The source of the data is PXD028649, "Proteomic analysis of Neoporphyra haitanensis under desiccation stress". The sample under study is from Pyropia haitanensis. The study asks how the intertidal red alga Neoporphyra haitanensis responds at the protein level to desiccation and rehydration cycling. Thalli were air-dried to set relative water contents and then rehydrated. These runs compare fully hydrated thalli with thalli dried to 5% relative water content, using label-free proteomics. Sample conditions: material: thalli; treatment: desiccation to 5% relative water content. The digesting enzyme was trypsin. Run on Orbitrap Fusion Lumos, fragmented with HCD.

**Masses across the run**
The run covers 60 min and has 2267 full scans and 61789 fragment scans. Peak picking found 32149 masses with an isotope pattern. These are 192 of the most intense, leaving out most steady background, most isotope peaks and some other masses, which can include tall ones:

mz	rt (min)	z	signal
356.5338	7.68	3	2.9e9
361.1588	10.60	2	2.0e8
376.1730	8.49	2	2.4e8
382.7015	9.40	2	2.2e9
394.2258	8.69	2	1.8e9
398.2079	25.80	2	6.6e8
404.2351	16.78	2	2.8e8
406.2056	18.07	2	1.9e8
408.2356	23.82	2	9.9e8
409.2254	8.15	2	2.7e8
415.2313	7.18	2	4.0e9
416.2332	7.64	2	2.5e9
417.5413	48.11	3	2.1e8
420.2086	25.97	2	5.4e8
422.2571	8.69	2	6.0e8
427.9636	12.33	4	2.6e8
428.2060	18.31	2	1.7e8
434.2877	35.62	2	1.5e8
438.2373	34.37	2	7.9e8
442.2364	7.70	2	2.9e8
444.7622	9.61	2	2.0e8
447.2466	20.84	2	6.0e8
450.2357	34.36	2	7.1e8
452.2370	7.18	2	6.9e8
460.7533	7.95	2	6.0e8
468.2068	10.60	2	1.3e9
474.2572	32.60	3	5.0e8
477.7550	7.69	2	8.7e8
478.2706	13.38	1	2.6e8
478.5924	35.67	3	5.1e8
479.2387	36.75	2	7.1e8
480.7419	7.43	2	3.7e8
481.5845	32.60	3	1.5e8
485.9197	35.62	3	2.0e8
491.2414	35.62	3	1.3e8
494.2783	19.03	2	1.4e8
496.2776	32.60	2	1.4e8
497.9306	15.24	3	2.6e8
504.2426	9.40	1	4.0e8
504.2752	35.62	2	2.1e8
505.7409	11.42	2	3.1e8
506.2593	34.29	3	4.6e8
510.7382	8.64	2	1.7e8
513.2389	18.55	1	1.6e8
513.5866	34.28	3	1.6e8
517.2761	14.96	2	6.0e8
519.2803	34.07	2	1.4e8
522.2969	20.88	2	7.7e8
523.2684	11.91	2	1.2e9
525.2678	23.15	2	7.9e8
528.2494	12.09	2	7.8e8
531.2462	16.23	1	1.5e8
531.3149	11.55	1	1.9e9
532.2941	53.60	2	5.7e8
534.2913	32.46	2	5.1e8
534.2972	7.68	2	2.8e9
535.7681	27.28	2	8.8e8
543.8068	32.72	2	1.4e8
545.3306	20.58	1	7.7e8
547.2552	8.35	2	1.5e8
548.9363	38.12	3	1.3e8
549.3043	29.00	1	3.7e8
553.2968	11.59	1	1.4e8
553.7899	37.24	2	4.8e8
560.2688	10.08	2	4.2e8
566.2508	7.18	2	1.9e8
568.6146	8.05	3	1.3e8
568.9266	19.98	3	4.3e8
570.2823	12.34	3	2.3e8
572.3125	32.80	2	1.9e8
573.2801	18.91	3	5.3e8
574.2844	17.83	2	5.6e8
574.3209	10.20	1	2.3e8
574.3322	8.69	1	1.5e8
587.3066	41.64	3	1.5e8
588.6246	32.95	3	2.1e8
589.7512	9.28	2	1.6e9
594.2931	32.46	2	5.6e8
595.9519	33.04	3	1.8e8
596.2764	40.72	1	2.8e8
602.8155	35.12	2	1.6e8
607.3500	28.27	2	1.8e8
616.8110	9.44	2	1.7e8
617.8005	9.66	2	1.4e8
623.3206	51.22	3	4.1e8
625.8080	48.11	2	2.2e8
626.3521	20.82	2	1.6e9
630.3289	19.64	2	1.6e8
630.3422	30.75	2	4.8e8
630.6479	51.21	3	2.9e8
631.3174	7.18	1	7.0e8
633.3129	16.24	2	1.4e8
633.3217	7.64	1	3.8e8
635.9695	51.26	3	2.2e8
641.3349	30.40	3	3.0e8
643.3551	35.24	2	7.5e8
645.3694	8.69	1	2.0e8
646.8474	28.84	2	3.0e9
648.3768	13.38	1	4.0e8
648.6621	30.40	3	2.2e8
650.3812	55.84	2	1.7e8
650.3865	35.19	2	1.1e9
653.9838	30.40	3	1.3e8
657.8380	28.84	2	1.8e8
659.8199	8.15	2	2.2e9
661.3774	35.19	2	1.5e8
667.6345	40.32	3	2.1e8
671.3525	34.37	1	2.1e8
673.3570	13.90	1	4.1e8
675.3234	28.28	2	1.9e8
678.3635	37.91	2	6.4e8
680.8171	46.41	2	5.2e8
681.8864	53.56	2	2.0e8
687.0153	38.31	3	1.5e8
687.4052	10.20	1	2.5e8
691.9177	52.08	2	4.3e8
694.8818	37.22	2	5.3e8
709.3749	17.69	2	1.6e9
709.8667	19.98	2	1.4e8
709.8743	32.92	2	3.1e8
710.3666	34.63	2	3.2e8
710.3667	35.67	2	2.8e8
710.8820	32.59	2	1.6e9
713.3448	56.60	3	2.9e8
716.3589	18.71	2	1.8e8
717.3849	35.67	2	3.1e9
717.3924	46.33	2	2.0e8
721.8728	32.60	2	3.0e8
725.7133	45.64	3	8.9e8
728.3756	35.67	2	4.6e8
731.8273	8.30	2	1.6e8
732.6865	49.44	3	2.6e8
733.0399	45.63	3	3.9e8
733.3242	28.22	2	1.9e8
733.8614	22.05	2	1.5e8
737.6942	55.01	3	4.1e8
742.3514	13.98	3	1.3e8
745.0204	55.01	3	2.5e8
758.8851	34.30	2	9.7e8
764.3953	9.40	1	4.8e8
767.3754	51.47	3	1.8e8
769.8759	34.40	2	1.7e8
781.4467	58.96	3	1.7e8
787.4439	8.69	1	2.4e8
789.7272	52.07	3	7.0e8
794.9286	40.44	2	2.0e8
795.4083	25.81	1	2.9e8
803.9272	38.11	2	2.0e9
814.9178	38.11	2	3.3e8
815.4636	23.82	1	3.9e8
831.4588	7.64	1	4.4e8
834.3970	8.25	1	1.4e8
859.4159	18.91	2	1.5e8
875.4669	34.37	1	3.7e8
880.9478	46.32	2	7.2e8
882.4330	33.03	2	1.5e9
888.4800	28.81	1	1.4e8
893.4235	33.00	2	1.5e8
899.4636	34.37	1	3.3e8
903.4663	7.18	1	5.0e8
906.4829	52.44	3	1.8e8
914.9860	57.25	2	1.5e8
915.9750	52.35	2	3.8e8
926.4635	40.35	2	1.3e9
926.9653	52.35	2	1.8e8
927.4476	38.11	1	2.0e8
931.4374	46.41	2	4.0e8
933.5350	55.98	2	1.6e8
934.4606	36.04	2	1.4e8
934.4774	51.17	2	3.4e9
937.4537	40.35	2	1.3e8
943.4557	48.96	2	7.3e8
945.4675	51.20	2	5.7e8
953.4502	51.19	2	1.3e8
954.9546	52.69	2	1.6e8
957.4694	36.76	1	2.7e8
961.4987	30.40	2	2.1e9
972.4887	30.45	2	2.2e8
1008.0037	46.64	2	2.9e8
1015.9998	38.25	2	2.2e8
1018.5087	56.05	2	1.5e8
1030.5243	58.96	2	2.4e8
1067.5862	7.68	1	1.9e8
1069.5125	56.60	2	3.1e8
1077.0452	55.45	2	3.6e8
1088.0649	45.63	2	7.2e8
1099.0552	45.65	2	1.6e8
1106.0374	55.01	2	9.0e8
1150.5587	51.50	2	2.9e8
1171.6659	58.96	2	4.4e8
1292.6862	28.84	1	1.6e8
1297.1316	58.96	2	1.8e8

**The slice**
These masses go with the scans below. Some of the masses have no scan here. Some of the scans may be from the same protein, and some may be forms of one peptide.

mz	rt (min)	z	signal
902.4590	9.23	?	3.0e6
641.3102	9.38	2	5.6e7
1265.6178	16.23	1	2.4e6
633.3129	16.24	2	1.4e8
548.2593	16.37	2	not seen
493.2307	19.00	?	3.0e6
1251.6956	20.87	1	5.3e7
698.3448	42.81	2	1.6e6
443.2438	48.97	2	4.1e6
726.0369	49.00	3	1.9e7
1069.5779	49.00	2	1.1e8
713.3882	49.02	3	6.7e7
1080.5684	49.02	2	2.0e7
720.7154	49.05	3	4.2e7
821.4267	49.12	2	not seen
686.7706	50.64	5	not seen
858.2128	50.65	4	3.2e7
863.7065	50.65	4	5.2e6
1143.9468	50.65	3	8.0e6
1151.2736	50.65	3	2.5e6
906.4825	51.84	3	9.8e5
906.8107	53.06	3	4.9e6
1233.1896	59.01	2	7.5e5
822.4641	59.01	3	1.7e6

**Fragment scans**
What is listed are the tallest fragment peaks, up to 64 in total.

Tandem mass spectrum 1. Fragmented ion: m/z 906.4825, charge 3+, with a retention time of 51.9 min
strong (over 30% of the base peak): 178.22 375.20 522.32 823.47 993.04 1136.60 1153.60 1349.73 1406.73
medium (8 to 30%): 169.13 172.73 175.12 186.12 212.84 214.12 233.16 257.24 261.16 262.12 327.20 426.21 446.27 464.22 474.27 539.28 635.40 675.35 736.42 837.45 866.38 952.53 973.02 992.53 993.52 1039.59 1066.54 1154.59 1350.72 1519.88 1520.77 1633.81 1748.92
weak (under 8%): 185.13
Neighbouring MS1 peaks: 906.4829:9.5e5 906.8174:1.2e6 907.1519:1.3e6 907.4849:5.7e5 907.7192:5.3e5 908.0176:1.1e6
Top hit: IFNVLGEPVDNLGPVNSESTLPIHR
Reliability: firm, 99%
Alternatives: none
Fragment assignments: y13 = 1406.73; y4 = 522.32; b3 = 375.20; y12 = 1349.73; y10 = 1153.60; y7 = 823.47; y18(2+) = 973.02; b2 = 261.16; b13-H2O = 1350.72; y1 = 175.12; b4 = 474.27; a2 = 233.16; y8 = 952.53; y16 = 1748.92; FN internal = 262.12; b10-H2O = 1066.54; y5 = 635.40; PVDNL internal = 539.28

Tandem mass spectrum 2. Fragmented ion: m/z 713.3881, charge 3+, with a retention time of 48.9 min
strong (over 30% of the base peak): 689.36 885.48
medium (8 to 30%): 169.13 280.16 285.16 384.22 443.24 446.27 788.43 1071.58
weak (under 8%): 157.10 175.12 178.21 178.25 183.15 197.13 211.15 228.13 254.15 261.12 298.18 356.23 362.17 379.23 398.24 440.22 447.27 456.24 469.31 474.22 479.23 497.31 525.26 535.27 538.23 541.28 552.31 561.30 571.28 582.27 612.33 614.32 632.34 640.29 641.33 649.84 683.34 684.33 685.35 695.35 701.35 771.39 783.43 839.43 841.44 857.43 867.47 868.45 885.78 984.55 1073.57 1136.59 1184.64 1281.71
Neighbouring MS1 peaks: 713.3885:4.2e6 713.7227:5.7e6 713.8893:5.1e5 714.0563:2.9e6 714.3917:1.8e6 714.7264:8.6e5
Top hit: GVQVLDTGSPISVPVGADTLGR
Reliability: firm, 99%
Alternatives: none
Fragment assignments: y9 = 885.48; y7 = 689.36; b3 = 285.16; y9(2+) = 443.24; y8 = 788.43; y11 = 1071.58; VP-CO internal = 169.13; SPI-H2O internal = 280.16; b4 = 384.22; y4 = 446.27; b9 = 857.43; b9-H2O = 839.43; VP internal = 197.13; y13 = 1281.71; b5 = 497.31; PI-CO internal = 183.15; y10 = 984.55; y5 = 561.30; SPI internal = 298.18; y6 = 632.34; y9-NH3 = 868.45; b2 = 157.10; y1 = 175.12; y9-H2O = 867.47; VQ internal = 228.13; PVG internal = 254.15; b12-H2O = 1136.59; a4 = 356.23; PI internal = 211.15; y8-NH3 = 771.39; b6 = 612.33; y6-H2O = 614.32

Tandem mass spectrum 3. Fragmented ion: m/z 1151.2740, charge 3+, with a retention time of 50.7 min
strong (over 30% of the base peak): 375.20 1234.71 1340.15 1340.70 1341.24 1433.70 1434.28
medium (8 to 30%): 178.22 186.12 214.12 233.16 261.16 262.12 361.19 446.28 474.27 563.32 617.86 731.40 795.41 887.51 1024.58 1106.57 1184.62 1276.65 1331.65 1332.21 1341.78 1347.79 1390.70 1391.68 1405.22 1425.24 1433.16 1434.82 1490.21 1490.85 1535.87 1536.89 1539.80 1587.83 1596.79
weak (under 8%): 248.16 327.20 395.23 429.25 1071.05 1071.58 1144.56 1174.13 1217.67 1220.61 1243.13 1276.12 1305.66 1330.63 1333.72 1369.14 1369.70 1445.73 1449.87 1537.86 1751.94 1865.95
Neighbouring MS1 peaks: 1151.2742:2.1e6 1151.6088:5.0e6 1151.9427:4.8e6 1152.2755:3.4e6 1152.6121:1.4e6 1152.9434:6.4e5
Compared with scan 1, the neutral mass is about 734.37 Da heavier. Shared peaks include that scan's b2, b3 and b4.
Top hit: IFNVLGEPVDNLGPVNSESTLPIHRPAPAFTK + a sodium ion in place of a proton (+21.982 Da) (site open)
Reliability: good, 90%
Alternatives: none
Fragment assignments: y11 = 1234.71; b3 = 375.20; b4 = 474.27; b2 = 261.16; a4 = 446.28; a2 = 233.16; b10 = 1106.57; y11(2+) = 617.86; y14 = 1535.87; FNV internal = 361.19; y9 = 1024.58; y7 = 731.40; y8 = 887.51; b13 = 1390.70; y5 = 563.32; b7 = 795.41; y12 = 1347.79; y30-NH3(2+) = 1587.83; NVL internal = 327.20; y11-NH3 = 1217.67; y17 = 1865.95; b11 = 1220.61; y2 = 248.16; y16 = 1751.94; y3 = 395.23

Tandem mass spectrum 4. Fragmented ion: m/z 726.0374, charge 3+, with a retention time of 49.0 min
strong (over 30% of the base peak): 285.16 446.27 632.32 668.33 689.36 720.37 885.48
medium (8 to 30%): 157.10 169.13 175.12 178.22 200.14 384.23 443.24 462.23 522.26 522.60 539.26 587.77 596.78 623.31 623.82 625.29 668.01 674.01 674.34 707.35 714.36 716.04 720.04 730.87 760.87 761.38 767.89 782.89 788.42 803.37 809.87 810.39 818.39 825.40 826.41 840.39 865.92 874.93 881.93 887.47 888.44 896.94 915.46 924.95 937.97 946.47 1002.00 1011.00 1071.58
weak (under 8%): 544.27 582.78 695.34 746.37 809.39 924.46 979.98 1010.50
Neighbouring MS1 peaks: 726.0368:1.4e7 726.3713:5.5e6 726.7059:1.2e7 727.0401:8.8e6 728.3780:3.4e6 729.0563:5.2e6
Top hit: GVQVLDTGSPISVPVGADTLGR, carrying a calcium ion in place of two protons (+37.947 Da) at an undetermined site
Reliability: tentative, 40%
Alternatives: none
Fragment assignments: y9 = 885.48; b3 = 285.16; y7 = 689.36; y4 = 446.27; precursor-NH3(3+) = 720.37; y18(2+) = 896.94; y20(3+) M+1 = 674.34; y19(2+) = 946.47; precursor-H2O(3+) = 720.04; y20(3+) = 674.01; y8 = 788.42; y9(2+) = 443.24; y11 = 1071.58; b4 = 384.23; y17(2+) = 840.39; y18-NH3(2+) = 888.44; y1 = 175.12; y20-NH3(2+) = 1002.00; y20(2+) M+1 = 1011.00; b2 = 157.10; y19-NH3(2+) = 937.97; y20(2+) = 1010.50; y5-NH3 = 544.27

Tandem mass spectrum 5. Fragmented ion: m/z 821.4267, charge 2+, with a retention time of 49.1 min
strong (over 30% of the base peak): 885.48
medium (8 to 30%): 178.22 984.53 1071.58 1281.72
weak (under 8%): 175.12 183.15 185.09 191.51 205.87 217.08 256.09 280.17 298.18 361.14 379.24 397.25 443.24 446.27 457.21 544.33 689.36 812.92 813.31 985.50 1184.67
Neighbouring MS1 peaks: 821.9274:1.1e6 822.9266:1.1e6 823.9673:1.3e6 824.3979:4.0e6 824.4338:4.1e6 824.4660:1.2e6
Against scan 2, this peptide measures about 496.30 Da lighter. Shared peaks include scan 2's y1, y4, y7, y9, y9(2+), y10, y11 and y13. Shifted by that mass: that scan's b9 to 361.14 (b4 here).
Top hit: DTGSPISVPVGADTLGR
Reliability: firm, 99%
Alternatives: none
Fragment assignments: y9 = 885.48; y11 = 1071.58; y13 = 1281.72; y10 = 984.53; SPI internal = 298.18; b4 = 361.14; y7 = 689.36; y12 = 1184.67; precursor-NH3(2+) = 812.92; SPI-H2O internal = 280.17; y9(2+) = 443.24; b2 = 217.08; y4 = 446.27; b3-H2O = 256.09; y1 = 175.12; SP internal = 185.09

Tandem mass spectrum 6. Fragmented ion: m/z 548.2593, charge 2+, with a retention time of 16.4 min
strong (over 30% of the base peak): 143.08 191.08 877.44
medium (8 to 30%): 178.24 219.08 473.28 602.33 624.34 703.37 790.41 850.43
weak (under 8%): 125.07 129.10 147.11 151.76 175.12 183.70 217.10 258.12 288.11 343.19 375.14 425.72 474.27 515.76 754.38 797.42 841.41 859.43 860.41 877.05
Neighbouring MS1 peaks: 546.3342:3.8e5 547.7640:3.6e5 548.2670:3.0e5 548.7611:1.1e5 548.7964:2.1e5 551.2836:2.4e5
Top hit: SMSSTEGLQR
Reliability: firm, 99%
Alternatives: none
Fragment assignments: y8 = 877.44; a2 = 191.08; y7 = 790.41; y4 = 473.28; y6 = 703.37; y5 = 602.33; b2 = 219.08; y1 = 175.12; y8-H2O = 859.43; y8-NH3 = 860.41; y6-H2O(2+) = 343.19

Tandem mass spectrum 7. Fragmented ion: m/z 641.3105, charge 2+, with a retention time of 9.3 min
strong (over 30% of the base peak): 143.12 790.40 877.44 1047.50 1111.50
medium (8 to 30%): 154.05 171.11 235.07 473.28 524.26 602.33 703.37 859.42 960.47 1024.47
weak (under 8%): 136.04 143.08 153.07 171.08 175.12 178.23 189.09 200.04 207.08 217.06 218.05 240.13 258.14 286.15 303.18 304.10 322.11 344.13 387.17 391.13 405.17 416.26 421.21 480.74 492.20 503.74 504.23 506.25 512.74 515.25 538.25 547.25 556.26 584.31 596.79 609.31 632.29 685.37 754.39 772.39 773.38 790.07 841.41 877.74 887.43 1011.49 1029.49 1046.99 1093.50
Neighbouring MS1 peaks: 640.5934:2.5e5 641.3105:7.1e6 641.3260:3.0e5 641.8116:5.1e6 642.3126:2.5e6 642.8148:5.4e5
Relative to scan 6, the neutral mass is about 186.10 Da heavier. Recurring here: scan 6's y1, y4, y5, y6, y7 and y8.
Top hit: AVSM(ox)SSTEGLQR
Reliability: firm, 99%
Alternatives: none
Fragment assignments: y8 = 877.44; y7 = 790.40; y10-CH4SO = 1047.50; a2 = 143.12; y10 = 1111.50; y6 = 703.37; y4 = 473.28; SM(ox) internal = 235.07; y5 = 602.33; b2 = 171.11; y8-H2O = 859.42; y10-CH4SO(2+) = 524.26; y9 = 1024.47; y9-CH4SO = 960.47; y10-H2O(2+) = 547.25; y1 = 175.12; SM(ox)S internal = 322.11; b3 = 258.14; y2 = 303.18; b3-H2O = 240.13; ST-H2O internal = 171.08; y10(2+) = 556.26; SM(ox)S-H2O internal = 304.10; SM(ox)-H2O internal = 217.06; b4-H2O = 387.17; y10-H2O = 1093.50; y9(2+) = 512.74; y2-NH3 = 286.15; y3 = 416.26; y7-H2O = 772.39; y9-H2O(2+) = 503.74; y7-NH3 = 773.38; ST internal = 189.09; y11-H2O(2+) = 596.79; y9-CH4SO(2+) = 480.74; SM(ox)-CO internal = 207.08; precursor-CH4SO(2+) = 609.31; y5-H2O = 584.31; y9-NH3(2+) = 504.23

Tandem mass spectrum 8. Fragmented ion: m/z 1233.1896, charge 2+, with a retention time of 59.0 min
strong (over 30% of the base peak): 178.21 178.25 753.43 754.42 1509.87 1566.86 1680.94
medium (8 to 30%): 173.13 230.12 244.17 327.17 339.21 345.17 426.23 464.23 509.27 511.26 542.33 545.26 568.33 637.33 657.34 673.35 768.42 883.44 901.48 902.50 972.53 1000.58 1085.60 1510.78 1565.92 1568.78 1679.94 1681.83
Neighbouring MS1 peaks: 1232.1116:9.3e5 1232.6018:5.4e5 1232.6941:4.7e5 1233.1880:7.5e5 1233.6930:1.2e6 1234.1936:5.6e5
Top hit: SIGSVTQIIGPVLDIAFPN(deam)GQLPK
Reliability: good, 85%
Alternatives: none
Fragment assignments: y7 = 754.42; y15 = 1566.86; y16 M+1 = 1680.94; y9 = 972.53; y8 = 901.48; y5 = 542.33; PN(deam)GQL internal = 511.26; y16 = 1679.94; b8-H2O = 768.42; b7 = 673.35; TQ internal = 230.12; b4-H2O = 327.17; y2 = 244.17; y10 = 1085.60; a2 = 173.13; b5-H2O = 426.23; b4 = 345.17

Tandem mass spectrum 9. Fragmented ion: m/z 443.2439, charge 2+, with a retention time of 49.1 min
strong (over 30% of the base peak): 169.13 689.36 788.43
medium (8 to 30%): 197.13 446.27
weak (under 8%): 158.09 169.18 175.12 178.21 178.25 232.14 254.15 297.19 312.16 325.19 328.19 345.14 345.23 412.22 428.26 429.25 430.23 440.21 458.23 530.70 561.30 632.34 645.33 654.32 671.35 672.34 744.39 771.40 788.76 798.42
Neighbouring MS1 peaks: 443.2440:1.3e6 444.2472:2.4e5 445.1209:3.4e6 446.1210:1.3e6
Compared with scan 5, the neutral mass is about 756.37 Da lighter. The peaks in common include that scan's y1, y4 and y7.
Top hit: PVGADTLGR
Reliability: firm, 99%
Alternatives: none
Fragment assignments: y7 = 689.36; a2 = 169.13; y8 = 788.43; y4 = 446.27; b2 = 197.13; y5 = 561.30; y6 = 632.34; b3 = 254.15; y1 = 175.12; y7-NH3 = 672.34; GADT internal = 345.14; b5 = 440.21; y2 = 232.14; y1-NH3 = 158.09; y3 = 345.23; y7-H2O = 671.35; a4 = 297.19; y4-NH3 = 429.25; a5 = 412.22; y4-H2O = 428.26; y8-NH3 = 771.40; b4 = 325.19

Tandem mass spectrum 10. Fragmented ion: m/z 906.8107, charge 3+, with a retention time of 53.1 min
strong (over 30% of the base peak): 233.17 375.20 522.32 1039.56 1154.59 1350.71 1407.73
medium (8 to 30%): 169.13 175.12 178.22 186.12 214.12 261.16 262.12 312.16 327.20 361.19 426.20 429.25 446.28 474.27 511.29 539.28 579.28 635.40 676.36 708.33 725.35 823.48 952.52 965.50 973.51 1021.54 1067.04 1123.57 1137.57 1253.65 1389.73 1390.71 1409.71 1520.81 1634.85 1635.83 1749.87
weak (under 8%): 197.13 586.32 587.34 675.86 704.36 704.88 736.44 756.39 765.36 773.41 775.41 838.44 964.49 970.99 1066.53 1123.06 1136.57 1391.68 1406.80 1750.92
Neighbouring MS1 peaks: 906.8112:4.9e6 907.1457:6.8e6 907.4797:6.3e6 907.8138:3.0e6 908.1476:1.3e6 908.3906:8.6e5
Top hit: IFNVLGEPVDNLGPVDSESTLPIHR
Reliability: firm, 99%
Alternatives: none
Fragment assignments: y10 = 1154.59; y13 = 1407.73; y9 = 1039.56; y4 = 522.32; b3 = 375.20; y12 = 1350.71; a2 = 233.17; b2 = 261.16; y7 = 823.48; y18(2+) = 973.51; FN internal = 262.12; b4 = 474.27; NV-CO internal = 186.12; PV-CO internal = 169.13; FNV internal = 361.19; PVDN internal = 426.20; y8 = 952.52; y1 = 175.12; y14 = 1520.81; y9-H2O = 1021.54; a4 = 446.28; PVDNL internal = 539.28; y11 = 1253.65; y15 = 1634.85; y16 = 1749.87; y21(2+) M+1 = 1123.57; y10-NH3 = 1137.57; NV internal = 214.12; y5 = 635.40; y20(2+) M+1 = 1067.04; NVL internal = 327.20; y12(2+) M+1 = 676.36; y13-NH3 = 1390.71; y13-H2O = 1389.73; y12(2+) = 675.86; b7-NH3 = 756.39; PV internal = 197.13; y13(2+) = 704.36; y6 = 736.44; y20(2+) = 1066.53; b7 = 773.41; y10-H2O = 1136.57; y21(2+) = 1123.06; y18-H2O(2+) = 964.49

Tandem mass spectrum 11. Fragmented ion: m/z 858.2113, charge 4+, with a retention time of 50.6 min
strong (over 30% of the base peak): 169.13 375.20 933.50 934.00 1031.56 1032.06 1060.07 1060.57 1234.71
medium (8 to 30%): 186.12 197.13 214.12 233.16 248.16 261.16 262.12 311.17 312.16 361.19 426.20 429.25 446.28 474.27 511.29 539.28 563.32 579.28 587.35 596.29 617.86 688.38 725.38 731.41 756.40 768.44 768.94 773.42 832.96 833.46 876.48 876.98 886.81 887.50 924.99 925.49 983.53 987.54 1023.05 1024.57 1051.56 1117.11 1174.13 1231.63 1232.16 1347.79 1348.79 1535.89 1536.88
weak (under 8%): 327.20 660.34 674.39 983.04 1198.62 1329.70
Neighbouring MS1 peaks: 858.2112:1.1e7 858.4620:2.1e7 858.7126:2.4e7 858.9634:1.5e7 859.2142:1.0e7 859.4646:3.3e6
Compared with scan 3, this peptide measures about 21.98 Da lighter. The peaks in common include scan 3's y5, y7, y8, y9, y11, y11(2+), y12 and y14. Shifted by that mass: that scan's b7 to 773.42, b11 to 1198.62.
Top hit: IFNVLGEPVDNLGPVNSESTLPIHRPAPAFTK
Reliability: firm, 99%
Alternatives: none
Fragment assignments: y20(2+) M+1 = 1060.57; y11 = 1234.71; y17(2+) M+1 = 934.00; y19(2+) M+1 = 1032.06; y20(2+) = 1060.07; b3 = 375.20; y17(2+) = 933.50; y19(2+) = 1031.56; PV-CO internal = 169.13; y16(2+) M+1 = 876.98; b4 = 474.27; y11(2+) = 617.86; y14(2+) M+1 = 768.94; PVDN internal = 426.20; y8 = 887.50; y16(2+) = 876.48; a2 = 233.16; y9 = 1024.57; b2 = 261.16; PVD internal = 312.16; y20-NH3(2+) = 1051.56; PVDNL internal = 539.28; a4 = 446.28; y14(2+) = 768.44; y17-NH3(2+) M+1 = 925.49; y15(2+) M+1 = 833.46; b7 = 773.42; b7-NH3 = 756.40; y7 = 731.41; FN internal = 262.12; y5 = 563.32; PV internal = 197.13; FNV internal = 361.19; NV-CO internal = 186.12; y17-NH3(2+) = 924.99; y15(2+) = 832.96; y19-NH3(2+) = 1023.05; PVN internal = 311.17; y12 M+1 = 1348.79; b5 = 587.35; y14 = 1535.89; y2 = 248.16; y12 = 1347.79; NV internal = 214.12; NVL internal = 327.20; y18(2+) = 983.04; y12(2+) = 674.39; b11 = 1198.62

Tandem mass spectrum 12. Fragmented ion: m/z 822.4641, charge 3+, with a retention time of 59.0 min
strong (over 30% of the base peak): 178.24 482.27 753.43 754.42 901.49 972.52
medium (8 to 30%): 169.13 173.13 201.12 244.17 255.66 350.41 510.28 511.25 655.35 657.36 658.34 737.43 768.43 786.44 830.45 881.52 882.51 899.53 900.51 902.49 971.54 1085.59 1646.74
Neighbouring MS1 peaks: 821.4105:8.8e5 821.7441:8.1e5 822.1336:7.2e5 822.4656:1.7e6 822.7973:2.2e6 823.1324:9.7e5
Same neutral mass as scan 8, in a different charge state and at about the same time. The peaks in common include scan 8's y2, y7, y8, y9 and y10.
Top hit: SIGSVTQIIGPVLDIAFPN(deam)GQLPK
Reliability: fair, 80%
Alternatives: none
Fragment assignments: y7 = 754.42; y8 = 901.49; y9 = 972.52; y6 = 657.36; b8 = 786.44; PN(deam)GQL internal = 511.25; b9-H2O = 881.52; b8-H2O = 768.43; y2 = 244.17; b7-H2O = 655.35; b9 = 899.53; b2 = 201.12; y10 = 1085.59; a2 = 173.13; b9-NH3 = 882.51

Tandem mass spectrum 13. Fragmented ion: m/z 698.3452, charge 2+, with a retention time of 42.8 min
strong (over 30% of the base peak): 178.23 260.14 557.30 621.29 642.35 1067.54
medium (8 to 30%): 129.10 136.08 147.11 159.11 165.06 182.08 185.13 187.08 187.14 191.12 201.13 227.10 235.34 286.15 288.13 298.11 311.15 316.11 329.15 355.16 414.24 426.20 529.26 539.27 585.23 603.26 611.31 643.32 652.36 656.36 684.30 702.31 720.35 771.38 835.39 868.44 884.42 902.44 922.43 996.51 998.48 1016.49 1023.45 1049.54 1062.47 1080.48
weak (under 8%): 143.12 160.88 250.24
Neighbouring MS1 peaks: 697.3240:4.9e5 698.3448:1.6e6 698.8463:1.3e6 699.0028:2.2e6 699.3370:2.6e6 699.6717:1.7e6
Top hit: GKLDDLPEQAFY
Reliability: firm, 99%
Alternatives: none
Fragment assignments: b10 = 1067.54; b6 = 642.35; PEQ internal = 355.16; y1 = 182.08; y2 = 329.15; imm. Y = 136.08; b9 = 996.51; b8 = 868.44; b5 = 529.26; b4 = 414.24; PEQA internal = 426.20

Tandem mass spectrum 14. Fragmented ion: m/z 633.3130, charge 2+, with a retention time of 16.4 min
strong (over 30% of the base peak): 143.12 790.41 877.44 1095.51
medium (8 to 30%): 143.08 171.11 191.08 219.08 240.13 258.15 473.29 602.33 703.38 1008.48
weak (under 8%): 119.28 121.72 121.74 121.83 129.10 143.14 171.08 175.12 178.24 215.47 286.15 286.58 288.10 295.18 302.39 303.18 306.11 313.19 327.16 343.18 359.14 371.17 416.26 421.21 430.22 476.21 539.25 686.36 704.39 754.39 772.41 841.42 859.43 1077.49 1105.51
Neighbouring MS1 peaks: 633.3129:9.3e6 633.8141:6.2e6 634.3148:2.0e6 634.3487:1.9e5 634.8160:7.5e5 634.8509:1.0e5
Relative to scan 7, this peptide measures about 16.00 Da lighter. The peaks in common include that scan's y1, y2, y3, y4, y5, y6, y7 and y8. Shifted by that mass: scan 7's y9 to 1008.48, y10 to 1095.51.
Top hit: AVSMSSTEGLQR
Reliability: firm, 99%
Alternatives: none
Fragment assignments: y8 = 877.44; y10 = 1095.51; a2 = 143.12; y7 = 790.41; b2 = 171.11; y9 = 1008.48; b3 = 258.15; y6 = 703.38; y4 = 473.29; SM-CO internal = 191.08; y5 = 602.33; b3-H2O = 240.13; SM internal = 219.08; y1 = 175.12; y8-H2O = 859.43; SMS internal = 306.11; y2 = 303.18; SMS-H2O internal = 288.10; y3 = 416.26; y6-H2O(2+) = 343.18; y10-H2O(2+) = 539.25; y2-NH3 = 286.15; b4-H2O = 371.17; y8-H2O(2+) = 430.22

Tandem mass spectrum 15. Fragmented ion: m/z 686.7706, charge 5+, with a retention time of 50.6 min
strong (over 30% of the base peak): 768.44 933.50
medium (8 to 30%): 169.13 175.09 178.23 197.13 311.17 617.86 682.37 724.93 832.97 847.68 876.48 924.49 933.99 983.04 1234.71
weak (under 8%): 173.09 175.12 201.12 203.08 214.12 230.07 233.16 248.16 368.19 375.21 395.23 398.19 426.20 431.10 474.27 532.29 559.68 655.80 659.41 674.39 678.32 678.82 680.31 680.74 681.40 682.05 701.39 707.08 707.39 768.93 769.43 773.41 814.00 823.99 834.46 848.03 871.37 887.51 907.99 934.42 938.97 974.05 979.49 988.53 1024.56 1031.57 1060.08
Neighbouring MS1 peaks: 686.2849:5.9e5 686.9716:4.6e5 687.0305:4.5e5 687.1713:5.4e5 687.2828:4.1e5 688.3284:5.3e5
Same neutral mass as scan 11, at another charge and at about the same time. Recurring here: scan 11's y12(2+), y14(2+), y15(2+), y16(2+), y17(2+), y18(2+), y19(2+) and y20(2+).
Top hit: IFNVLGEPVDNLGPVNSESTLPIHRPAPAFTK
Reliability: firm, 99%
Alternatives: none
Fragment assignments: y17(2+) = 933.50; y14(2+) = 768.44; y16(2+) = 876.48; y11(2+) = 617.86; y11 = 1234.71; PV-CO internal = 169.13; y18(2+) = 983.04; y15(2+) = 832.97; PV internal = 197.13; y13(2+) = 724.93; y17-H2O(2+) = 924.49; PVN internal = 311.17; y9 = 1024.56; y20(2+) = 1060.08; b4 = 474.27; y8 = 887.51; y2 = 248.16; b3 = 375.21; y19(2+) = 1031.57; b7 = 773.41; y12(2+) = 674.39; y18-H2O(2+) = 974.05; y3 = 395.23; a2 = 233.16

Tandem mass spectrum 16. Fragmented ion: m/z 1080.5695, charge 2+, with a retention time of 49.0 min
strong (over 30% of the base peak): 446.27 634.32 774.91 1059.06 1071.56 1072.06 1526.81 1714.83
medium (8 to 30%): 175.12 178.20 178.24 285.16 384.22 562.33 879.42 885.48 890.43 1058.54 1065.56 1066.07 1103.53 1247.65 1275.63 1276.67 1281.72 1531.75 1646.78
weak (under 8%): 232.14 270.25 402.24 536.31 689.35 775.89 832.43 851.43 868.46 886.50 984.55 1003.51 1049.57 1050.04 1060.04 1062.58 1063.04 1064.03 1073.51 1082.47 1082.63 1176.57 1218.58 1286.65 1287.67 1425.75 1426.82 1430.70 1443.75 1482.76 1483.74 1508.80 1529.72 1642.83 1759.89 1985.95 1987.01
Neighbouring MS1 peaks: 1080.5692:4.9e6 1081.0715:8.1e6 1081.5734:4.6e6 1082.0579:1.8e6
Relative to scan 2, this peptide measures about 21.98 Da heavier. Recurring here: that scan's b3, b4, y1, y4, y7, y9, y10 and y13. Shifted by that mass: scan 2's b6 to 634.32, b9 to 879.42.
Top hit: GVQVLDTGSPISVPVGADTLGR with a sodium ion in place of a proton (+21.982 Da); the site is not settled
Reliability: good, 90%
Alternatives: none
Fragment assignments: b6 = 634.32; y4 = 446.27; y16 = 1526.81; precursor-NH3(2+) = 1072.06; precursor-H2O(2+) = 1071.56; b3 = 285.16; y9 = 885.48; y1 = 175.12; b4 = 384.22; b9 = 879.42; y17-NH3 = 1646.78; y13 = 1281.72; y20-NH3 = 1987.01; y16-H2O = 1508.80; a9 = 851.43; y7 = 689.35; y9-NH3 = 868.46; y17(2+) = 832.43; y15 = 1425.75; y18-NH3 = 1759.89; y10 = 984.55; y2 = 232.14; b12 = 1176.57

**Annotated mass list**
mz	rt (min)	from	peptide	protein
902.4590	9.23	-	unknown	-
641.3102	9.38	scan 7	AVSM(ox)SSTEGLQR	atpB
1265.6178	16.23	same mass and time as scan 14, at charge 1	AVSMSSTEGLQR	atpB
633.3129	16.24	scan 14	AVSMSSTEGLQR	atpB
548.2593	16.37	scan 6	SMSSTEGLQR	atpB
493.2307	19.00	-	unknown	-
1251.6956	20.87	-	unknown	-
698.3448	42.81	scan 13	GKLDDLPEQAFY	a variant or close relative of atpB
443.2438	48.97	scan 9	PVGADTLGR	a variant or close relative of atpB
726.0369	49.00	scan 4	GVQVLDTGSPISVPVGADTLGR plus a calcium ion in place of two protons (+37.947 Da), site not determined (only a guess)	a variant or close relative of atpB, if the peptide is right
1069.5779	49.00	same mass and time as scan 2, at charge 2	GVQVLDTGSPISVPVGADTLGR	a variant or close relative of atpB
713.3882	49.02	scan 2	GVQVLDTGSPISVPVGADTLGR	a variant or close relative of atpB
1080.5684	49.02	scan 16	GVQVLDTGSPISVPVGADTLGR, carrying a sodium ion in place of a proton (+21.982 Da) at an undetermined site	a variant or close relative of atpB
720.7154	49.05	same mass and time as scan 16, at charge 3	GVQVLDTGSPISVPVGADTLGR + a sodium ion in place of a proton (+21.982 Da) (site open)	a variant or close relative of atpB
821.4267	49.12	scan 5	DTGSPISVPVGADTLGR	a variant or close relative of atpB
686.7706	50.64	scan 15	IFNVLGEPVDNLGPVNSESTLPIHRPAPAFTK	a variant or close relative of atpB
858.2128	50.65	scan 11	IFNVLGEPVDNLGPVNSESTLPIHRPAPAFTK	a variant or close relative of atpB
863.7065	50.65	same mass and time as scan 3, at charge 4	IFNVLGEPVDNLGPVNSESTLPIHRPAPAFTK with a sodium ion in place of a proton (+21.982 Da) (unlocalised)	a variant or close relative of atpB
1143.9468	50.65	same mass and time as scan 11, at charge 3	IFNVLGEPVDNLGPVNSESTLPIHRPAPAFTK	a variant or close relative of atpB
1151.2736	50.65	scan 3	IFNVLGEPVDNLGPVNSESTLPIHRPAPAFTK with a sodium ion in place of a proton (+21.982 Da) (unlocalised)	a variant or close relative of atpB
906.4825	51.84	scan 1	IFNVLGEPVDNLGPVNSESTLPIHR	a variant or close relative of atpB
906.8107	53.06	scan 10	IFNVLGEPVDNLGPVDSESTLPIHR	atpB
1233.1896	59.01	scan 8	SIGSVTQIIGPVLDIAFPN(deam)GQLPK	a variant or close relative of atpB
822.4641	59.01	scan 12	SIGSVTQIIGPVLDIAFPN(deam)GQLPK (uncertain)	a variant or close relative of atpB, if the peptide is right

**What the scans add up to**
- Scans 1, 2, 3, 5, 6, 7, 8, 9, 10, 11, 13, 14, 15 and 16: 10 peptides of ATP synthase subunit beta, chloroplastic (atpB, Q1XDM8, Pyropia yezoensis) or of its close relatives. Scans 4 and 12 may belong here too.